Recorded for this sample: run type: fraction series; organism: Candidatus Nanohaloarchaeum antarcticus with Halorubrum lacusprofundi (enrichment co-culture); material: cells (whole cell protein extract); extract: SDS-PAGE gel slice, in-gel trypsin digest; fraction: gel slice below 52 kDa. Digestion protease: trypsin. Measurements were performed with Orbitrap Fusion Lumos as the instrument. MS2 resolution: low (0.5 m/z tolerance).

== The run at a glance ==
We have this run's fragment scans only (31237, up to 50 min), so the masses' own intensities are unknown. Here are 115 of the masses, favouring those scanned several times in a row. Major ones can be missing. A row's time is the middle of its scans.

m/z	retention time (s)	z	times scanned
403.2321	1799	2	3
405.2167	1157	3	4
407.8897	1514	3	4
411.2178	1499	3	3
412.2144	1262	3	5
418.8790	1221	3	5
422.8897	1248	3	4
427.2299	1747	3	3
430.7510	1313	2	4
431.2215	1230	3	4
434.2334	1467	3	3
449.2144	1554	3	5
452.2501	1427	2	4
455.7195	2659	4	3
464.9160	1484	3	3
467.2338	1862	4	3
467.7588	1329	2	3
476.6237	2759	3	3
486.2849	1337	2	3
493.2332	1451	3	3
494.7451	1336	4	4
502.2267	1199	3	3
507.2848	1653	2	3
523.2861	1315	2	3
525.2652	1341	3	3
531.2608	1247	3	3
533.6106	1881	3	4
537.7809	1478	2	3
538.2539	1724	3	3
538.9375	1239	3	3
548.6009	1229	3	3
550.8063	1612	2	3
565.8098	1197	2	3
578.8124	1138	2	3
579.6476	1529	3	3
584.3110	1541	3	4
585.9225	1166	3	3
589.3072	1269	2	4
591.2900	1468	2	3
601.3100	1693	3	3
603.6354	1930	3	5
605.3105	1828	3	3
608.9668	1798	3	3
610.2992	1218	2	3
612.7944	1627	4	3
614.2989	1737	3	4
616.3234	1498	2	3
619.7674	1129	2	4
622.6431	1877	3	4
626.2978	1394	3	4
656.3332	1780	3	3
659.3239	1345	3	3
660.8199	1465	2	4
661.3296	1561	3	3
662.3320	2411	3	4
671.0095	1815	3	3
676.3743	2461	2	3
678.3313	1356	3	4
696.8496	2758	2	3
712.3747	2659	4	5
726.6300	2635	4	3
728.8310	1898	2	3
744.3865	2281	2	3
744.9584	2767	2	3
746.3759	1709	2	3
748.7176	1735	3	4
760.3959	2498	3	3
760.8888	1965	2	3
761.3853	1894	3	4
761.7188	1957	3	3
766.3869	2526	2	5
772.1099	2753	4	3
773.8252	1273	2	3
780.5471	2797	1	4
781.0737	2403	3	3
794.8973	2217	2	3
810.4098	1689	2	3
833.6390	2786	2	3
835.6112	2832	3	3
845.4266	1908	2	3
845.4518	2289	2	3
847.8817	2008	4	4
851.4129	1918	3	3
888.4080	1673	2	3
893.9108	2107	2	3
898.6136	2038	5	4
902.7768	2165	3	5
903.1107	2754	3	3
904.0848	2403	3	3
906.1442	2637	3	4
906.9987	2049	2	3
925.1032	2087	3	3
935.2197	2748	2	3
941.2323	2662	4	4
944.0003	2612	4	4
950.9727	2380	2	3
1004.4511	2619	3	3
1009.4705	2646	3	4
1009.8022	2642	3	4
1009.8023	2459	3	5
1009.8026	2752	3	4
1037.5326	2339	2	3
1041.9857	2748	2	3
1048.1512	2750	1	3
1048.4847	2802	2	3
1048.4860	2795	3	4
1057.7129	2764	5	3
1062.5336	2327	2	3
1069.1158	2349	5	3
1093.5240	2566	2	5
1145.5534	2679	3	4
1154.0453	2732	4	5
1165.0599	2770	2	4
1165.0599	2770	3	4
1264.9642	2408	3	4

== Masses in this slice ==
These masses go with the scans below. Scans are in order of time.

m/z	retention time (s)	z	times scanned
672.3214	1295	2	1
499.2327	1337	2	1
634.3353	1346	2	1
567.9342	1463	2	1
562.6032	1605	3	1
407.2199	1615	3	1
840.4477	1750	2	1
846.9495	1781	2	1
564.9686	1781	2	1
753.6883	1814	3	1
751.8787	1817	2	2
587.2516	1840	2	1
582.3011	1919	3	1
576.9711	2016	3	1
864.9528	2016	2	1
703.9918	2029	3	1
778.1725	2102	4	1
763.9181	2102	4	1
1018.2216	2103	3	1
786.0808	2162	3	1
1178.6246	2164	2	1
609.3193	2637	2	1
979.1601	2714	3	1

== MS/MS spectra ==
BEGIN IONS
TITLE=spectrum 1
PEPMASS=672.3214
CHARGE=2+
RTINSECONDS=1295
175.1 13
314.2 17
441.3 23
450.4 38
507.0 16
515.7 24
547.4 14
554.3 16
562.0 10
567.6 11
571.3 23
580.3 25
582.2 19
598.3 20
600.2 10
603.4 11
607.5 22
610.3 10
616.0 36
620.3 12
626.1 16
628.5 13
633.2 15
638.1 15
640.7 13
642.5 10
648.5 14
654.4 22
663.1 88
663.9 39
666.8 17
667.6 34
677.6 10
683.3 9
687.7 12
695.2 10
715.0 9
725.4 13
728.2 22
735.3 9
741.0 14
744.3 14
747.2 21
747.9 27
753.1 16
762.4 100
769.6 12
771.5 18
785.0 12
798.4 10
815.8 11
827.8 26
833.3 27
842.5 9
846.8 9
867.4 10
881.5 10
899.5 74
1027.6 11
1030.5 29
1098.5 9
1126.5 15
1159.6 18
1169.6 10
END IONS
Likeliest peptide: LAEMHTNTEAAR
Est. probability: 0.99
Fragment annotation: 762.4: y(7) | 663.1: parent-18^2 | 899.5: y(8) | 450.4: y(8)^2 | 616.0: y(11)^2 | 1030.5: y(9) | 580.3: y(10)^2 | 515.7: y(9)^2 | 582.2: b(5) | 1159.6: y(10) | 314.2: b(3) | 554.3: a(5) | 547.4: y(5) | 175.1: y(1) | 1027.6: b(9) | 881.5: y(8)-18 or b(8)-17 | 1169.6: b(11) | 683.3: b(6) | 1098.5: b(10)

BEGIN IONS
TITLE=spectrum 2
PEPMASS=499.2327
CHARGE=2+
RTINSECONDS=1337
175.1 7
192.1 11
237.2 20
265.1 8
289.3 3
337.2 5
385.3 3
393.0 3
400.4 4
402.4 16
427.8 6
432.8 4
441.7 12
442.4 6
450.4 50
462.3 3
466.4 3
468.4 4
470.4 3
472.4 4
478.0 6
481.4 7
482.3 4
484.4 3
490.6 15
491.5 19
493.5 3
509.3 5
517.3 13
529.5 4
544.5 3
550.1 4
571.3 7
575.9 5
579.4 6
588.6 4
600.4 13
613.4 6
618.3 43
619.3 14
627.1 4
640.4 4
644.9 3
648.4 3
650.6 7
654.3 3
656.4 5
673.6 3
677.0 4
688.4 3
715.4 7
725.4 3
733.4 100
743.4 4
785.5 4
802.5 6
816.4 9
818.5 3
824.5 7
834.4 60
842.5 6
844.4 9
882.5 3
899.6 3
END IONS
Likeliest peptide: YTDTDLNR
Est. probability: 0.99
Fragment annotation: 733.4: y(6) | 834.4: y(7) | 618.3: y(5) | 237.2: a(2) | 402.4: y(3) | 490.6: parent-18^2 | 619.3: y(5) M+1 | 517.3: y(4) | 600.4: y(5)-18 | 816.4: y(7)-18 | 265.1: b(2) | 715.4: y(6)-18 | 175.1: y(1) | 289.3: y(2) | 385.3: y(3)-17

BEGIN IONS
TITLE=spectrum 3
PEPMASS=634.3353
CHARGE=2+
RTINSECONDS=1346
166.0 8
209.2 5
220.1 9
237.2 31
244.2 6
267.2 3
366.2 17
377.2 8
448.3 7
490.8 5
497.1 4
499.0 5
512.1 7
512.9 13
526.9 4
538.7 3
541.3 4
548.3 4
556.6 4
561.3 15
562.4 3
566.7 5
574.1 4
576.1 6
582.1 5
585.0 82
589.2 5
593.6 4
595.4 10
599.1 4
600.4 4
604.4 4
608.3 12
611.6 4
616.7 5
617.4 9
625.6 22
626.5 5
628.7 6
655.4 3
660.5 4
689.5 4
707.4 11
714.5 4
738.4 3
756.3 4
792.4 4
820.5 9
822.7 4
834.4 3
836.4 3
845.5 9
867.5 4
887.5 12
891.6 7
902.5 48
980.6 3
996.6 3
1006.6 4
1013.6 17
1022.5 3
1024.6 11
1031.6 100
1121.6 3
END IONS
Likeliest peptide: VHEGGGAVLATEK
Est. probability: 0.99
Fragment annotation: 1031.6: y(11) | 585.0: y(12)^2 | 902.5: y(10) | 237.2: b(2) | 625.6: parent-18^2 | 366.2: b(3) | 1013.6: y(11)-18 | 561.3: y(5) | 608.3: b(7) | 707.4: b(8) | 820.5: b(9) | 220.1: b(2)-17 | 845.5: y(9) | 377.2: y(3) | 448.3: y(4) | 891.6: b(10) | 209.2: a(2) | 792.4: a(9) | 714.5: y(7)-17 | 660.5: y(6) | 1121.6: b(12) | 562.4: y(5) M+1

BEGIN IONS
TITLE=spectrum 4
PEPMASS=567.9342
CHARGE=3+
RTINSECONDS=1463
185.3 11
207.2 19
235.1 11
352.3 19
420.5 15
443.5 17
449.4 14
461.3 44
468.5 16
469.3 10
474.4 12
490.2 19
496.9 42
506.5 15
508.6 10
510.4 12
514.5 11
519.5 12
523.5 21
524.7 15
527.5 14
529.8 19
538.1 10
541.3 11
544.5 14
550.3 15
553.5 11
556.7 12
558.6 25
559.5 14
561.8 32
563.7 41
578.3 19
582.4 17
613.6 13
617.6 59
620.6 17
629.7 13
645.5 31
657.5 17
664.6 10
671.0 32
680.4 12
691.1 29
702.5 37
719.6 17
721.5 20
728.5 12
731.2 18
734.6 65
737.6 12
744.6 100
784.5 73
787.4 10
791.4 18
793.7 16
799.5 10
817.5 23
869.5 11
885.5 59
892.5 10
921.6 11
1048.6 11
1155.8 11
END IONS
Likeliest peptide: AYSM[+15.9949]ANYPGEKGELR
Est. probability: 0.99
Fragment annotation: 734.6: y(13)^2 | 617.6: y(11)^2 | 885.5: y(8) | 461.3: y(12)^3 | 561.8: parent-18^3 | 691.1: y(12)^2 | 817.5: b(7) | 490.2: y(13)^3 | 207.2: a(2) | 443.5: y(8)^2 | 524.7: y(9)^2 | 544.5: y(14)^3 | 474.4: y(4) | 1048.6: y(9) | 235.1: b(2)

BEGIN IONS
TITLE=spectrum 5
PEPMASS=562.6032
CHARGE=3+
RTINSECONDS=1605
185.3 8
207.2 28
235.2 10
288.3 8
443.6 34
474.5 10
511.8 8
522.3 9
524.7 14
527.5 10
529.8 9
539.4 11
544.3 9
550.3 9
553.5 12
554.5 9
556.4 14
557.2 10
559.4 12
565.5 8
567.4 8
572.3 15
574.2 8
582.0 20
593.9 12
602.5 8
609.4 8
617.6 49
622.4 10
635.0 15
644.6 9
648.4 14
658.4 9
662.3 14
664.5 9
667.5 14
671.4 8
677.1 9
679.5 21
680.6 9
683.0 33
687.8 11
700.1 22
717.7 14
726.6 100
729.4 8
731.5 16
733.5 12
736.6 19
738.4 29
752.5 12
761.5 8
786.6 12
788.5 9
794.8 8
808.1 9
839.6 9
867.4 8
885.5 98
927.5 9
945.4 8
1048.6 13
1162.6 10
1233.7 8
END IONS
Against scan 4, the neutral mass is about 15.99 Da lighter. Shared peaks include that scan's b(2), y(4), y(8), y(8)^2, y(9), y(9)^2 and y(11)^2. Shifted by that mass, divided by the ion's charge: that scan's y(12)^2 to 683.0, y(13)^2 to 726.6.
Likeliest peptide: AYSMANYPGEKGELR
Est. probability: 0.99
Fragment annotation: 726.6: y(13)^2 | 885.5: y(8) | 617.6: y(11)^2 | 443.6: y(8)^2 | 683.0: y(12)^2 | 207.2: a(2) | 700.1: b(13)^2 | 582.0: y(10)^2 | 731.5: y(6) | 524.7: y(9)^2 | 1048.6: y(9) | 235.2: b(2) | 1162.6: y(10) | 474.5: y(4) | 788.5: y(7) | 808.1: y(14)^2 | 1233.7: y(11) | 602.5: y(5) | 288.3: y(2)

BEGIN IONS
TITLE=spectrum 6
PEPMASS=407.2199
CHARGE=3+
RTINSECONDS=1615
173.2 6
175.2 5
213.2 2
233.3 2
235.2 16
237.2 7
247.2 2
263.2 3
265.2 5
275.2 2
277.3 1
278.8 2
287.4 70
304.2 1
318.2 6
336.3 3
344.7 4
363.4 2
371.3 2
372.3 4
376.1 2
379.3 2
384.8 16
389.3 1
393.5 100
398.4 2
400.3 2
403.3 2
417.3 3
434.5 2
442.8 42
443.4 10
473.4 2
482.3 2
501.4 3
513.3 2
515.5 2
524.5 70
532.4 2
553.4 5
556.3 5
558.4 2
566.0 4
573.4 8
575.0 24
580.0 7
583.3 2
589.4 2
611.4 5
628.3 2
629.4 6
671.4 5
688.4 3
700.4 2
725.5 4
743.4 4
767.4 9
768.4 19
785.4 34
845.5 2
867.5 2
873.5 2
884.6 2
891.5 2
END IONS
Likeliest peptide: ATYVPDLRER
Est. probability: 0.99
Fragment annotation: 393.5: y(6)^2 | 524.5: y(8)^2 | 287.4: y(4)^2 | 442.8: y(7)^2 | 785.4: y(6) | 575.0: y(9)^2 | 768.4: y(6)-17 | 767.4: y(6)-18 | 573.4: y(4) | 629.4: b(6)-18 | 173.2: b(2) | 318.2: b(3)-18 | 556.3: y(4)-17 | 175.2: y(1) | 417.3: b(4)-18 | 688.4: y(5) | 336.3: b(3)

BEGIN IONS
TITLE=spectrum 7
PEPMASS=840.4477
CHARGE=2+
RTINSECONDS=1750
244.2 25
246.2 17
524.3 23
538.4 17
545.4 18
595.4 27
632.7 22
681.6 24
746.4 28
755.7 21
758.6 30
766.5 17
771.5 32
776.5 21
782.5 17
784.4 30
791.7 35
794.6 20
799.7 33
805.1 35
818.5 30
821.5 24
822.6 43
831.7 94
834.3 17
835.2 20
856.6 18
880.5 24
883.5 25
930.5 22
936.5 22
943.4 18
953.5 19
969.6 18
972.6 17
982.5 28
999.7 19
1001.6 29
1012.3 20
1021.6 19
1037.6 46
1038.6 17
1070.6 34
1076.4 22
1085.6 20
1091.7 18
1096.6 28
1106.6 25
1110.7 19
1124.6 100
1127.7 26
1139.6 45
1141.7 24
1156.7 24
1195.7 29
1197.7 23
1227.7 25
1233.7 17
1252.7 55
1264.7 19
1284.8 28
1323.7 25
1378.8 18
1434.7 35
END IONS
Likeliest peptide: VAEQKSTDLLAYDVK
Est. probability: 0.99
Fragment annotation: 1124.6: y(10) | 831.7: parent-18^2 | 1252.7: y(11) | 1037.6: y(9) | 1139.6: b(11)-17 | 1434.7: b(13) | 595.4: y(5) | 1106.6: y(10)-18 | 1156.7: b(11) | 821.5: y(7) | 524.3: y(4) | 936.5: y(8) | 755.7: y(13)^2 | 1085.6: b(10) | 538.4: b(5)-18 | 246.2: y(2) | 972.6: b(9) | 1038.6: y(9) M+1

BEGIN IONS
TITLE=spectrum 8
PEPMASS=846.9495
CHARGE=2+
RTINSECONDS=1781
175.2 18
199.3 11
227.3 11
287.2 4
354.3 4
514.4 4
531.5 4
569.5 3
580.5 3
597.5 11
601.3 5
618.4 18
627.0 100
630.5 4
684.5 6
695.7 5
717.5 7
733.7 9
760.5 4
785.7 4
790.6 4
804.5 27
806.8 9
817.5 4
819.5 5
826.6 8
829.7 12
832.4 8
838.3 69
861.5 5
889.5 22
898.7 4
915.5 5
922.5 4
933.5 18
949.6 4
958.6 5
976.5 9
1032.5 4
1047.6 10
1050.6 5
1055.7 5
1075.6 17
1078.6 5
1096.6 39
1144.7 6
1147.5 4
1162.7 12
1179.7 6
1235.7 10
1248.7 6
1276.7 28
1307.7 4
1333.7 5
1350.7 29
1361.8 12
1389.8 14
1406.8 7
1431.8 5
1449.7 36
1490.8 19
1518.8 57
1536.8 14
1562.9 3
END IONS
Likeliest peptide: LIVDRYESVSNLER
Est. probability: 0.99
Fragment annotation: 627.0: y(10)^2 | 838.3: parent-18^2 | 1518.8: b(13) | 1096.6: y(9) | 1449.7: y(12)-17 | 1350.7: y(11)-17 | 1276.7: b(11) | 804.5: y(7) | 889.5: b(7) | 1490.8: a(13) | 175.2: y(1) | 933.5: y(8) | 618.4: y(5) | 1075.6: b(9) | 1389.8: b(12) | 1162.7: b(10) | 1361.8: a(12) | 597.5: b(5) | 227.3: b(2) | 199.3: a(2) | 1235.7: y(10)-17 | 1047.6: a(9) | 976.5: b(8) | 717.5: y(6) | 1144.7: b(10)-18 | 684.5: y(11)^2 | 1248.7: a(11) | 861.5: a(7) | 1078.6: y(9)-18 | 915.5: y(8)-18 | 958.6: b(8)-18 | 601.3: y(5)-17 | 790.6: y(13)^2 | 287.2: y(2)-17 | 514.4: y(4)-17 | 531.5: y(4) | 760.5: b(6) | 569.5: a(5) | 1562.9: y(13)-17 | 580.5: b(5)-17

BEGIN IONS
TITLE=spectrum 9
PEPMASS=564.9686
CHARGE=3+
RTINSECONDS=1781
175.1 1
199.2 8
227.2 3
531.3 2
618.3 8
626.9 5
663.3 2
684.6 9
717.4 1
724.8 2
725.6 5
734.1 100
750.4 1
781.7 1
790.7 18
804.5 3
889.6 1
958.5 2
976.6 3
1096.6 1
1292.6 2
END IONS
The same neutral mass as scan 8, in a different charge state and at about the same time. Recurring here: that scan's y(4), y(5), y(6), y(7), y(9), y(10)^2, y(11)^2 and y(13)^2.
Likeliest peptide: LIVDRYESVSNLER
Est. probability: 0.99
Fragment annotation: 734.1: y(12)^2 | 790.7: y(13)^2 | 684.6: y(11)^2 | 199.2: a(2) | 618.3: y(5) | 626.9: y(10)^2 | 804.5: y(7) | 976.6: b(8) | 227.2: b(2) | 531.3: y(4) | 1096.6: y(9) | 717.4: y(6) | 889.6: b(7) | 175.1: y(1)

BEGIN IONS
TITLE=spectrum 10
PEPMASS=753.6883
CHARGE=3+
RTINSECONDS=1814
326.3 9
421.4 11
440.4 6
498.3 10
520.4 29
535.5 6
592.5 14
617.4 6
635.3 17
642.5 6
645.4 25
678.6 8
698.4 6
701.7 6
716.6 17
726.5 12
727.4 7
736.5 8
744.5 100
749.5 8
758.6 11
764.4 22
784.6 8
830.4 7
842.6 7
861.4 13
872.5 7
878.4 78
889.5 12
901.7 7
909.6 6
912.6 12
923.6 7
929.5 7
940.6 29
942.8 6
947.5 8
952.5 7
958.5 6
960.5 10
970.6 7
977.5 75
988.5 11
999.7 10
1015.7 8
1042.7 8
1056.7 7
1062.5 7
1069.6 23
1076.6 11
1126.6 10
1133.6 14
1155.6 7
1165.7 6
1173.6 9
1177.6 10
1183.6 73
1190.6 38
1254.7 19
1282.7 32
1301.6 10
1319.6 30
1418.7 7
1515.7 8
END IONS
Likeliest peptide: ERPDFVPVEGGVVNEDTRDE
Est. probability: 0.99
Fragment annotation: 744.5: b(6) | 878.4: y(7) | 977.5: y(8) | 1183.6: b(11) | 1190.6: y(11) | 1282.7: b(12) | 1319.6: y(12) | 940.6: b(8) | 520.4: y(4) | 645.4: b(5) | 1069.6: b(9) | 764.4: y(6) | 635.3: y(5) | 592.5: b(11)^2 | 1133.6: y(10) | 861.4: y(7)-17 or b(16)-18^2 | 726.5: b(6)-18 | 758.6: y(14)^2 | 1076.6: y(9) | 421.4: b(7)^2 | 1126.6: b(10) | 960.5: y(8)-17 | 1301.6: y(12)-18 | 498.3: b(4) | 1173.6: y(11)-17 | 1515.7: y(14) | 749.5: y(14)-18^2 | 1418.7: y(13) | 872.5: y(16)-18^2 | 535.5: b(9)^2 | 1165.7: b(11)-18

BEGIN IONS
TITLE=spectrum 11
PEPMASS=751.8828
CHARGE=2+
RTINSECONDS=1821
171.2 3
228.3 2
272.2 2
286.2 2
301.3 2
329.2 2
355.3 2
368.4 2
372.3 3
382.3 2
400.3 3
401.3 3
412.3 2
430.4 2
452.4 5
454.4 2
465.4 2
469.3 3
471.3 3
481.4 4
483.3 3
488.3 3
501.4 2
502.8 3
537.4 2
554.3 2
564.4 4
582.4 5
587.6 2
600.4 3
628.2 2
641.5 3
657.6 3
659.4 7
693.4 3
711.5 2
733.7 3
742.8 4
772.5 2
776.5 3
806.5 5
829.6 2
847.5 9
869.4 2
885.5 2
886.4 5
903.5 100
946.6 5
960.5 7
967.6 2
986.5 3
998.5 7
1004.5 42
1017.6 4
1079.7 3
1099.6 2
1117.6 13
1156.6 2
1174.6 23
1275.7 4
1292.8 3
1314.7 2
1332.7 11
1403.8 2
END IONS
Likeliest peptide: VAGTGLTPFGNSPER
Est. probability: 0.99
Fragment annotation: 903.5: y(8) | 1004.5: y(9) | 1174.6: y(11) | 1117.6: y(10) | 1332.7: y(13) | 659.4: y(6) | 998.5: b(11)-17 | 582.4: b(7)-18 | 886.4: y(8)-17 | 806.5: y(7) | 452.4: y(8)^2 | 481.4: b(6)-18 | 1275.7: y(12) | 401.3: y(3) | 502.8: y(9)^2 | 171.2: b(2) | 986.5: y(9)-18 | 488.3: y(4) | 600.4: b(7) | 1156.6: y(11)-18 | 1403.8: y(14) | 329.2: b(4) | 1314.7: y(13)-18 | 228.3: b(3) | 1099.6: y(10)-18 | 286.2: y(2)-18 | 885.5: y(8)-18

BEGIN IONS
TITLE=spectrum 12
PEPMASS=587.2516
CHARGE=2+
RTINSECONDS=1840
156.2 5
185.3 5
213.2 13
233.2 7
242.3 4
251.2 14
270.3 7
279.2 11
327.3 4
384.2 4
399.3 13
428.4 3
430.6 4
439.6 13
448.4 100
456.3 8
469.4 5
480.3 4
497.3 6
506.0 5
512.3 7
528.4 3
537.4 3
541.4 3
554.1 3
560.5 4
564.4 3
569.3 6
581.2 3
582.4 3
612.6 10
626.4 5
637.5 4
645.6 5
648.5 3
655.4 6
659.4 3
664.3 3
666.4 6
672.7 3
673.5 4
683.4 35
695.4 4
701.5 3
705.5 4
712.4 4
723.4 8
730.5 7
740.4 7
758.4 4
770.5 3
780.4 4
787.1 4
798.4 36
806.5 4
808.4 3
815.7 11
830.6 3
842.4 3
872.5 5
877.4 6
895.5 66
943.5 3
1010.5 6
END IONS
Likeliest peptide: YDPDGNLWGH
Est. probability: 0.99
Fragment annotation: 448.4: y(8)^2 | 895.5: y(8) | 798.4: y(7) | 683.4: y(6) | 251.2: a(2) | 213.2: y(2) | 399.3: y(3) | 279.2: b(2) | 512.3: y(4) | 1010.5: y(9) | 877.4: y(8)-18 | 666.4: y(6)-17 | 156.2: y(1) | 626.4: y(5) | 780.4: y(7)-18 | 758.4: b(7)-17 | 943.5: b(8)-18

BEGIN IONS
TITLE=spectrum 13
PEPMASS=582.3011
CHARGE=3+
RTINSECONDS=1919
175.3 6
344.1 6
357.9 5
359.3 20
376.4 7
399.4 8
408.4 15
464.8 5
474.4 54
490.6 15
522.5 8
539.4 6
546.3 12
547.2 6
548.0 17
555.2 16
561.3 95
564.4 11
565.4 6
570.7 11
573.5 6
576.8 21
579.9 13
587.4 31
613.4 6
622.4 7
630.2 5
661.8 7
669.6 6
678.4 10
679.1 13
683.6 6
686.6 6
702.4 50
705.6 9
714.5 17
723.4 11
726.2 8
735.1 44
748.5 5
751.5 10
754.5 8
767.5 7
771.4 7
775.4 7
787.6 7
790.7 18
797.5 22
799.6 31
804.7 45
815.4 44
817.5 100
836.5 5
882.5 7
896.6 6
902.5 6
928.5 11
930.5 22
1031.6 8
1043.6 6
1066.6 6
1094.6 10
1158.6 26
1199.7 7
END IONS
Likeliest peptide: M[+15.9949]ELRPATLDDIDAIR
Est. probability: 0.99
Fragment annotation: 817.5: y(7) | 474.4: y(4) | 702.4: y(6) | 815.4: b(7) | 735.1: y(13)^2 | 799.6: y(14)^2 | 587.4: y(5) | 1158.6: b(10) | 930.5: y(8) | 797.5: b(7)-18 | 359.3: y(3) | 714.5: b(6) | 408.4: b(7)^2 | 490.6: y(13)^3 | 579.9: b(10)^2 | 546.3: b(4) | 928.5: b(8) | 570.7: b(10)-18^2 | 678.4: y(12)^2 | 1031.6: y(9) | 522.5: b(9)^2 | 399.4: b(7)-18^2 | 1199.7: y(11) | 1043.6: b(9) | 669.6: y(12)-18^2 | 175.3: y(1) | 547.2: b(4) M+1 | 464.8: b(8)^2 | 357.9: b(6)^2

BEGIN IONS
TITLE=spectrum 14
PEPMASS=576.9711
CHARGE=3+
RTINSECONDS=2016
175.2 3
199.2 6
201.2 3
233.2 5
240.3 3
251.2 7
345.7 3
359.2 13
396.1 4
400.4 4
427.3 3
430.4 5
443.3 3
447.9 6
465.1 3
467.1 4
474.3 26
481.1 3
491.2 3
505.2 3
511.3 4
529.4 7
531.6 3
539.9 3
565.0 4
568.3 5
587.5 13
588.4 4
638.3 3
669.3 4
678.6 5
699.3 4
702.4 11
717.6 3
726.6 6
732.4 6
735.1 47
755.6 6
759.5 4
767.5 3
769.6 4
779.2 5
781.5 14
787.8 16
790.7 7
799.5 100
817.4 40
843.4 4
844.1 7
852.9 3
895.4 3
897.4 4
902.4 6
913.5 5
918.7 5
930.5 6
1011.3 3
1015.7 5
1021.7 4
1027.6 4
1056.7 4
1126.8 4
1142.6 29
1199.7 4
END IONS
Relative to scan 13, this peptide measures about 15.99 Da lighter. Recurring here: that scan's y(4), y(5), y(6), y(7), y(8), y(11), y(12)^2 and y(13)^2. Moved by the same mass: that scan's b(9) to 1027.6, b(10) to 1142.6.
Likeliest peptide: MELRPATLDDIDAIR
Est. probability: 0.99
Fragment annotation: 799.5: y(14)^2 or b(7) | 735.1: y(13)^2 | 817.4: y(7) | 1142.6: b(10) | 474.3: y(4) | 781.5: b(7)-18 | 359.2: y(3) | 587.5: y(5) | 702.4: y(6) | 930.5: y(8) | 678.6: y(12)^2 | 233.2: a(2) | 913.5: y(8)-17 | 588.4: y(5) M+1 | 1027.6: b(9) | 1199.7: y(11) | 175.2: y(1)

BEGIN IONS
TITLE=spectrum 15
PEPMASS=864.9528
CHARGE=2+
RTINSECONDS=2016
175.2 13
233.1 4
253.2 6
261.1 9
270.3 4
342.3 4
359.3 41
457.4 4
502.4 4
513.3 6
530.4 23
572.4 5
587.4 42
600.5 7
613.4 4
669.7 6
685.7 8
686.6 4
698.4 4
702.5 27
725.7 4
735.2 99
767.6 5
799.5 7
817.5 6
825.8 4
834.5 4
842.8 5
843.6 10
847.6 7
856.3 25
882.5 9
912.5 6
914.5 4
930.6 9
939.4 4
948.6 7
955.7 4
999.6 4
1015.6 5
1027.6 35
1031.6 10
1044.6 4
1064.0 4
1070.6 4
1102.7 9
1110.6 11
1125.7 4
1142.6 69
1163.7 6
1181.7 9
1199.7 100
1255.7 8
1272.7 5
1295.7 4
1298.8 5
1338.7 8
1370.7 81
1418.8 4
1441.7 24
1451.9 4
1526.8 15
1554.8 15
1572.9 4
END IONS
The same neutral mass as scan 14, in a different charge state and at about the same time. Shared peaks include scan 14's y(1), y(3), y(5), y(6), y(7), y(8), y(11) and y(13)^2.
Likeliest peptide: MELRPATLDDIDAIR
Est. probability: 0.99
Fragment annotation: 1199.7: y(11) | 735.2: y(13)^2 | 1370.7: b(12) | 1142.6: b(10) | 587.4: y(5) | 359.3: y(3) | 1027.6: b(9) | 702.5: y(6) | 856.3: parent-18^2 | 1441.7: b(13) | 530.4: b(4) | 1554.8: b(14) | 1526.8: a(14) | 175.2: y(1) | 1031.6: y(9) | 1102.7: y(10) | 1181.7: y(11)-18 | 261.1: b(2) | 930.6: y(8) | 1255.7: b(11) | 1338.7: y(12)-17 | 600.5: y(11)^2 | 817.5: y(7) | 513.3: b(4)-17 | 502.4: a(4) | 698.4: b(6) | 270.3: y(2)-18 | 999.6: a(9) | 1451.9: y(13)-17 | 342.3: y(3)-17 | 233.1: a(2) | 1125.7: b(10)-17

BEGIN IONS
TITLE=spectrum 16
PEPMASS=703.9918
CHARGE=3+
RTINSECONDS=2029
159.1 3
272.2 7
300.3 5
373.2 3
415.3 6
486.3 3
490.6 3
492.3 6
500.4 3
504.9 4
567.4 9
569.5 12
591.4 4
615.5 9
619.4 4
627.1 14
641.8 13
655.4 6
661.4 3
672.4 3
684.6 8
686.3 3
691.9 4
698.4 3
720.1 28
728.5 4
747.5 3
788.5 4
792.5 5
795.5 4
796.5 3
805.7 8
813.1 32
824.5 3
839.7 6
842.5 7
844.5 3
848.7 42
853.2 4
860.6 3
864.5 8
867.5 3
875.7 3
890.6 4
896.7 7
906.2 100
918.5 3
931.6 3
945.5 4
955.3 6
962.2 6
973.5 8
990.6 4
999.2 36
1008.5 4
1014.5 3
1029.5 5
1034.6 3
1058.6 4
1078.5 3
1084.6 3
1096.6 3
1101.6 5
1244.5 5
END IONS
Likeliest peptide: IWDAWADDEGRLDTAYGR
Est. probability: 0.99
Fragment annotation: 906.2: y(16)^2 | 848.7: y(15)^2 | 999.2: y(17)^2 | 813.1: y(14)^2 | 720.1: y(13)^2 | 627.1: y(11)^2 | 569.5: y(10)^2 | 567.4: y(5) | 684.6: y(12)^2 | 973.5: b(8) | 272.2: a(2) | 415.3: b(3) | 300.3: b(2) | 795.5: y(7) | 504.9: y(9)^2 | 159.1: imm W | 1084.6: b(9)-18 | 486.3: b(4) | 796.5: y(7) M+1 | 672.4: b(5)

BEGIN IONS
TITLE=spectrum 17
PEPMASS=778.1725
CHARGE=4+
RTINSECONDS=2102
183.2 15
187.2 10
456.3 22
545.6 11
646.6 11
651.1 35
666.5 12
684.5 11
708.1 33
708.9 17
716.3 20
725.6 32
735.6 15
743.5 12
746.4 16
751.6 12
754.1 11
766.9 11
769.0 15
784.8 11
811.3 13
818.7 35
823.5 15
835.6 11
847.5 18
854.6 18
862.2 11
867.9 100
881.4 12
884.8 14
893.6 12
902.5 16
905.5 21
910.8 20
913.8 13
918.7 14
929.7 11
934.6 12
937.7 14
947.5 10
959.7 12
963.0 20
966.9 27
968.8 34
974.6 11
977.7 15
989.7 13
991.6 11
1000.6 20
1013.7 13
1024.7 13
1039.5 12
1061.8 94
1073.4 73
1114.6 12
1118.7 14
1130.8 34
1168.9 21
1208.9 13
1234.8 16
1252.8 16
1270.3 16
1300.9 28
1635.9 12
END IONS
Likeliest peptide: SVIPLPSGVDPIDIAPHADAGITAYH[+57.0215]AVKK
Est. probability: 0.55
Runners-up: SVIPLPSGVDPIDIAPHADAGITAYHAVK[+57.0215]K (confidence 0.10)
Fragment annotation (top candidate): 867.9: y(25)^3 | 1073.4: y(20)^2 | 818.7: y(15)^2 | 1130.8: y(21)^2 | 1300.9: y(25)^2 | 905.5: y(26)^3 | 910.8: y(17)^2 | 1208.9: y(23)^2 | 1024.7: y(19)^2 | 751.6: b(8) | 1635.9: y(15) | 974.6: y(8) | 947.5: b(10)-18 | 187.2: b(2)

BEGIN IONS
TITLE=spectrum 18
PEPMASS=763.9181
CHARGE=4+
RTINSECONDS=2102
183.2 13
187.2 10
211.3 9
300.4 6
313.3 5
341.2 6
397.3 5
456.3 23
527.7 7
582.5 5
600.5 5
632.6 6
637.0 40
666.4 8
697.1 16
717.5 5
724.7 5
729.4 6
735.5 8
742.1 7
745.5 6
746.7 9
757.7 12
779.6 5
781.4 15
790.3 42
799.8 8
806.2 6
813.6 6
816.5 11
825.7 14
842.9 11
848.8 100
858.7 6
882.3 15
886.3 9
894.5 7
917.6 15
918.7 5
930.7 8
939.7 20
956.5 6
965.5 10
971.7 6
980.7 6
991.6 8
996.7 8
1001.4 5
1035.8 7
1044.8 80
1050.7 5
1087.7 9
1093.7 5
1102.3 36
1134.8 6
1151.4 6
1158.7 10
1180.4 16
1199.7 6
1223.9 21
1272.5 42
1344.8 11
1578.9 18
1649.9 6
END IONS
Likeliest peptide: SVIPLPSGVDPIDIAPHADAGITAYHAVKK
Est. probability: 0.99
Fragment annotation: 848.8: y(25)^3 | 1044.8: y(20)^2 | 790.3: y(15)^2 | 1272.5: y(25)^2 | 1102.3: y(21)^2 | 1223.9: y(24)^2 | 939.7: y(18)^2 | 1578.9: y(15) | 697.1: y(20)^3 | 1180.4: y(23)^2 | 882.3: y(17)^2 | 917.6: y(8) | 825.7: y(16)^2 | 816.5: y(7) | 1344.8: y(13) | 965.5: b(10) | 187.2: b(2) | 1158.7: y(11) | 886.3: y(26)^3 | 1087.7: y(10) | 930.7: y(18)-18^2 | 666.4: a(7) | 745.5: y(6) | 1649.9: y(16) | 300.4: b(3) | 582.5: y(5) | 397.3: b(4) | 918.7: y(8) M+1

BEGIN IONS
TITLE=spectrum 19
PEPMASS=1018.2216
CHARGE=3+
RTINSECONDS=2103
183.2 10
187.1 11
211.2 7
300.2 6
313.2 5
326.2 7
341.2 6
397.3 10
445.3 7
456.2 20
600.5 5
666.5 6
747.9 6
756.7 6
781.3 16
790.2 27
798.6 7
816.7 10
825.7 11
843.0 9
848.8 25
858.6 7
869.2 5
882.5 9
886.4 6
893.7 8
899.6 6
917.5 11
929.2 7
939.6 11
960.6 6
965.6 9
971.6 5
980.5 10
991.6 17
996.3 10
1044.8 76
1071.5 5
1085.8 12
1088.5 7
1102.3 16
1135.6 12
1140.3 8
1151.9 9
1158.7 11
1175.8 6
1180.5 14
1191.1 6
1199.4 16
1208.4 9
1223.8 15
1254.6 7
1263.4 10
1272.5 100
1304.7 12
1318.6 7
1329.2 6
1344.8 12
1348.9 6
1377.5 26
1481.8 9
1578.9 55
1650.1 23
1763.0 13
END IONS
The same neutral mass as scan 18, at another charge and at about the same time. Shared peaks include scan 18's y(18)^2, y(20)^2, y(21)^2, y(23)^2, y(24)^2, y(25)^2, y(25)^3 and y(26)^3.
Likeliest peptide: SVIPLPSGVDPIDIAPHADAGITAYHAVKK
Est. probability: 0.99
Fragment annotation: 1272.5: y(25)^2 | 1044.8: y(20)^2 | 1578.9: y(15) | 790.2: y(15)^2 | 1377.5: y(27)^2 | 848.8: y(25)^3 | 1650.1: y(16) | 1102.3: y(21)^2 | 1223.8: y(24)^2 | 1180.5: y(23)^2 | 1763.0: y(17) | 1304.7: b(26)^2 | 1344.8: y(13) | 939.6: y(18)^2 | 825.7: y(16)^2 | 917.5: y(8) | 187.1: b(2) | 1158.7: y(11) | 816.7: y(7) or y(16)-18^2 | 1263.4: y(25)-18^2 | 397.3: b(4) | 996.3: y(19)^2 | 1151.9: y(22)^2 | 965.6: b(10) | 1481.8: y(14) | 882.5: y(17)^2 | 445.3: y(4) | 798.6: y(7)-18 | 666.5: a(7) | 1175.8: b(12) | 300.2: b(3) | 886.4: y(26)^3 | 899.6: y(8)-18

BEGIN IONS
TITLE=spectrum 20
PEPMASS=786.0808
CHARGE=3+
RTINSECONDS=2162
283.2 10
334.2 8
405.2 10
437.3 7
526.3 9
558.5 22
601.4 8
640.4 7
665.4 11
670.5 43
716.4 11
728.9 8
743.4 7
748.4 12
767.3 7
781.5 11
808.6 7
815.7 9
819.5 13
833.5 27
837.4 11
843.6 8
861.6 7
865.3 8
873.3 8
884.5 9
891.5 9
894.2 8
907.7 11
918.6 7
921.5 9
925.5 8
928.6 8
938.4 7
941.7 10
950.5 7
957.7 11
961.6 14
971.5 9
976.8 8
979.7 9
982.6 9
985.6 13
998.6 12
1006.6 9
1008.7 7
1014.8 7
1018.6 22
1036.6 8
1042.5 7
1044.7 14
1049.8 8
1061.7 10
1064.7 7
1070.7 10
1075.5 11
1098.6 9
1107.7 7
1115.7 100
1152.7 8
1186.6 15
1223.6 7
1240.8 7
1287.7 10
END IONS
Likeliest peptide: IGYAPVDPANATAPGQYPLATLR
Est. probability: 0.99
Fragment annotation: 1115.7: y(10) | 670.5: y(6) | 833.5: y(7) | 558.5: y(10)^2 | 1018.6: y(9) | 1186.6: y(11) | 961.6: y(8) | 998.6: b(10) | 716.4: b(7) | 1287.7: y(12) | 405.2: b(4) | 884.5: b(9) | 526.3: b(11)-18^2 | 334.2: b(3) | 976.8: y(19)^2 | 601.4: b(6) | 1223.6: b(13)-18

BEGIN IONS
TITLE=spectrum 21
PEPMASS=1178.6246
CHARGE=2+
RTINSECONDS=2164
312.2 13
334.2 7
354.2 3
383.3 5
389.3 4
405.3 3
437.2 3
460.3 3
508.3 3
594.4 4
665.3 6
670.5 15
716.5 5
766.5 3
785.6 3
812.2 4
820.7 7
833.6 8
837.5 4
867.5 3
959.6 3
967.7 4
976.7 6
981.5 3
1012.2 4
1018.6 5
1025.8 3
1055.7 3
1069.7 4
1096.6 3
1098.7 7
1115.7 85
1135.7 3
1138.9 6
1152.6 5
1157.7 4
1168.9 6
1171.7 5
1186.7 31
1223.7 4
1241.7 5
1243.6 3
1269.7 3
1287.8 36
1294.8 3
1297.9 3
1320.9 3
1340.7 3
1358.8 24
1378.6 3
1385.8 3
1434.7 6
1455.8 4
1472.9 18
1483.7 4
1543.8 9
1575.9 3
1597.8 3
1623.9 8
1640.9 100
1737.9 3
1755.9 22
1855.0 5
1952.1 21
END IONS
The same neutral mass as scan 20, in a different charge state and at about the same time. Shared peaks include scan 20's b(7), y(6), y(7), y(9), y(10), y(11), y(12) and y(19)^2.
Likeliest peptide: IGYAPVDPANATAPGQYPLATLR
Est. probability: 0.90
Fragment annotation: 1640.9: y(16) | 1115.7: y(10) | 1287.8: y(12) | 1186.7: y(11) | 1358.8: y(13) | 1755.9: y(17) | 1952.1: y(19) | 1472.9: y(14) | 670.5: y(6) | 1543.8: y(15) | 1623.9: y(16)-17 | 833.6: y(7) | 1098.7: y(10)-17 | 334.2: b(3) | 976.7: y(19)^2 | 1018.6: y(9) | 716.5: b(7) | 1855.0: y(18) | 1241.7: b(13) | 1152.6: b(12)-18 | 1455.8: y(14)-17 | 1223.7: b(13)-18 | 389.3: y(3) | 1069.7: b(11) | 1012.2: y(20)^2 | 867.5: b(9)-17 | 1737.9: y(17)-18 | 405.3: b(4) | 981.5: b(10)-17 | 1378.6: b(15)-17 | 460.3: y(4) | 1269.7: y(12)-18

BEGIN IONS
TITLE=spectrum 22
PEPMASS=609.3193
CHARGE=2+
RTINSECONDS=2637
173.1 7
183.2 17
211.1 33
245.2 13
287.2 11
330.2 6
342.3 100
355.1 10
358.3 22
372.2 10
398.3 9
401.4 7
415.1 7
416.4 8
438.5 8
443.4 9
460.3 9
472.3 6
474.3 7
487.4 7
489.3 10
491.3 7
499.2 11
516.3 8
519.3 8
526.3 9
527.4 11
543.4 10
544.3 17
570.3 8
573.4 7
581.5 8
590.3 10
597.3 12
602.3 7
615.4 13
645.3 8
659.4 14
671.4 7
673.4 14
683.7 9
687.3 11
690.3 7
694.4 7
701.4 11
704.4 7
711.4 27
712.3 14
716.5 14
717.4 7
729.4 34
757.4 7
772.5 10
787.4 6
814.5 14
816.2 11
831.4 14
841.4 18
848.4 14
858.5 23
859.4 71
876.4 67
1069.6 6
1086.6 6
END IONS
Likeliest peptide: TANAWAGGFPLL
Est. probability: 0.99
Fragment annotation: 342.3: y(3) | 859.4: b(9)-17 | 876.4: b(9) | 729.4: b(8) | 711.4: b(8)-18 | 858.5: b(9)-18 | 358.3: b(4) | 544.3: b(5) | 245.2: y(2) | 615.4: b(6) | 597.3: b(6)-18 | 701.4: a(8) | 527.4: b(5)-17 | 287.2: b(3) | 489.3: y(4) | 526.3: b(5)-18 | 516.3: a(5) | 173.1: b(2) | 1086.6: b(11) | 330.2: a(4) | 1069.6: b(11)-17 | 472.3: y(4)-17

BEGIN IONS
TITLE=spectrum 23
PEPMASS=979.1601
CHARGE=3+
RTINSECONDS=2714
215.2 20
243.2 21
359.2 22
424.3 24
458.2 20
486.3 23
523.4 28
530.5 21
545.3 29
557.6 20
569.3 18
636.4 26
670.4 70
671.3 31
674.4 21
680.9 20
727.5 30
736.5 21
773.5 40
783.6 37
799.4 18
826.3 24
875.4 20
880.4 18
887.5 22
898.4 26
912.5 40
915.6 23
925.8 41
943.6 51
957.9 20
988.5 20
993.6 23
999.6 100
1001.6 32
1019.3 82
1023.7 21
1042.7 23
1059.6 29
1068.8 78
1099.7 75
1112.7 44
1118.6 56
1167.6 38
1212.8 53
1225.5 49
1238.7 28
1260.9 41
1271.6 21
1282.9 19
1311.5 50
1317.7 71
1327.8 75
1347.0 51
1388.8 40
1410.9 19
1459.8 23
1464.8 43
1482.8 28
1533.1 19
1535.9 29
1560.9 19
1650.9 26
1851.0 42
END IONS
Likeliest peptide: IEAGDDVVVSVAEDAHDLGVAVVEALGER picked at isotope +1
Est. probability: 0.99
Fragment annotation: 1019.3: y(20)^2 | 1068.8: y(21)^2 | 1099.7: y(11) | 1327.8: y(13) | 1212.8: y(12) | 1347.0: y(27)^2 | 943.6: y(9) | 1311.5: y(26)^2 | 1225.5: y(24)^2 | 1464.8: y(14) | 1851.0: y(18) | 925.8: y(18)^2 | 773.5: y(7) | 1167.6: y(23)^2 | 1535.9: y(15) | 1059.6: y(21)-18^2 | 545.3: y(5) | 898.4: b(9) or y(27)^3 | 1650.9: y(16) | 826.3: y(16)^2 | 1042.7: y(10) | 486.3: b(5) | 674.4: y(6) | 243.2: b(2) | 215.2: a(2) | 458.2: a(5) | 1282.9: y(25)^2 | 880.4: b(9)-18 | 799.4: b(8)

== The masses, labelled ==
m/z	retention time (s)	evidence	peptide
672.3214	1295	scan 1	LAEMHTNTEAAR
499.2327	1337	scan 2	YTDTDLNR
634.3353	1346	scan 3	VHEGGGAVLATEK
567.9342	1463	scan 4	AYSM[+15.9949]ANYPGEKGELR
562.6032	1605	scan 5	AYSMANYPGEKGELR
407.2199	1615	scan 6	ATYVPDLRER
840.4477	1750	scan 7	VAEQKSTDLLAYDVK
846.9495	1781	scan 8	LIVDRYESVSNLER
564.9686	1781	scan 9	LIVDRYESVSNLER
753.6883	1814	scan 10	ERPDFVPVEGGVVNEDTRDE
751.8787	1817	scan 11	VAGTGLTPFGNSPER
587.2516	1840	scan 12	YDPDGNLWGH
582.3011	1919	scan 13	M[+15.9949]ELRPATLDDIDAIR
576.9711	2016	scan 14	MELRPATLDDIDAIR
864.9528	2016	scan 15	MELRPATLDDIDAIR
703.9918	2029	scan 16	IWDAWADDEGRLDTAYGR
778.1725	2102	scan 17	SVIPLPSGVDPIDIAPHADAGITAYH[+57.0215]AVKK (uncertain)
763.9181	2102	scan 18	SVIPLPSGVDPIDIAPHADAGITAYHAVKK
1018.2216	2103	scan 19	SVIPLPSGVDPIDIAPHADAGITAYHAVKK
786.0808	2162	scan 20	IGYAPVDPANATAPGQYPLATLR
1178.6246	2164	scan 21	IGYAPVDPANATAPGQYPLATLR
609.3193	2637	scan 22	TANAWAGGFPLL
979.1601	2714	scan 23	IEAGDDVVVSVAEDAHDLGVAVVEALGER picked at isotope +1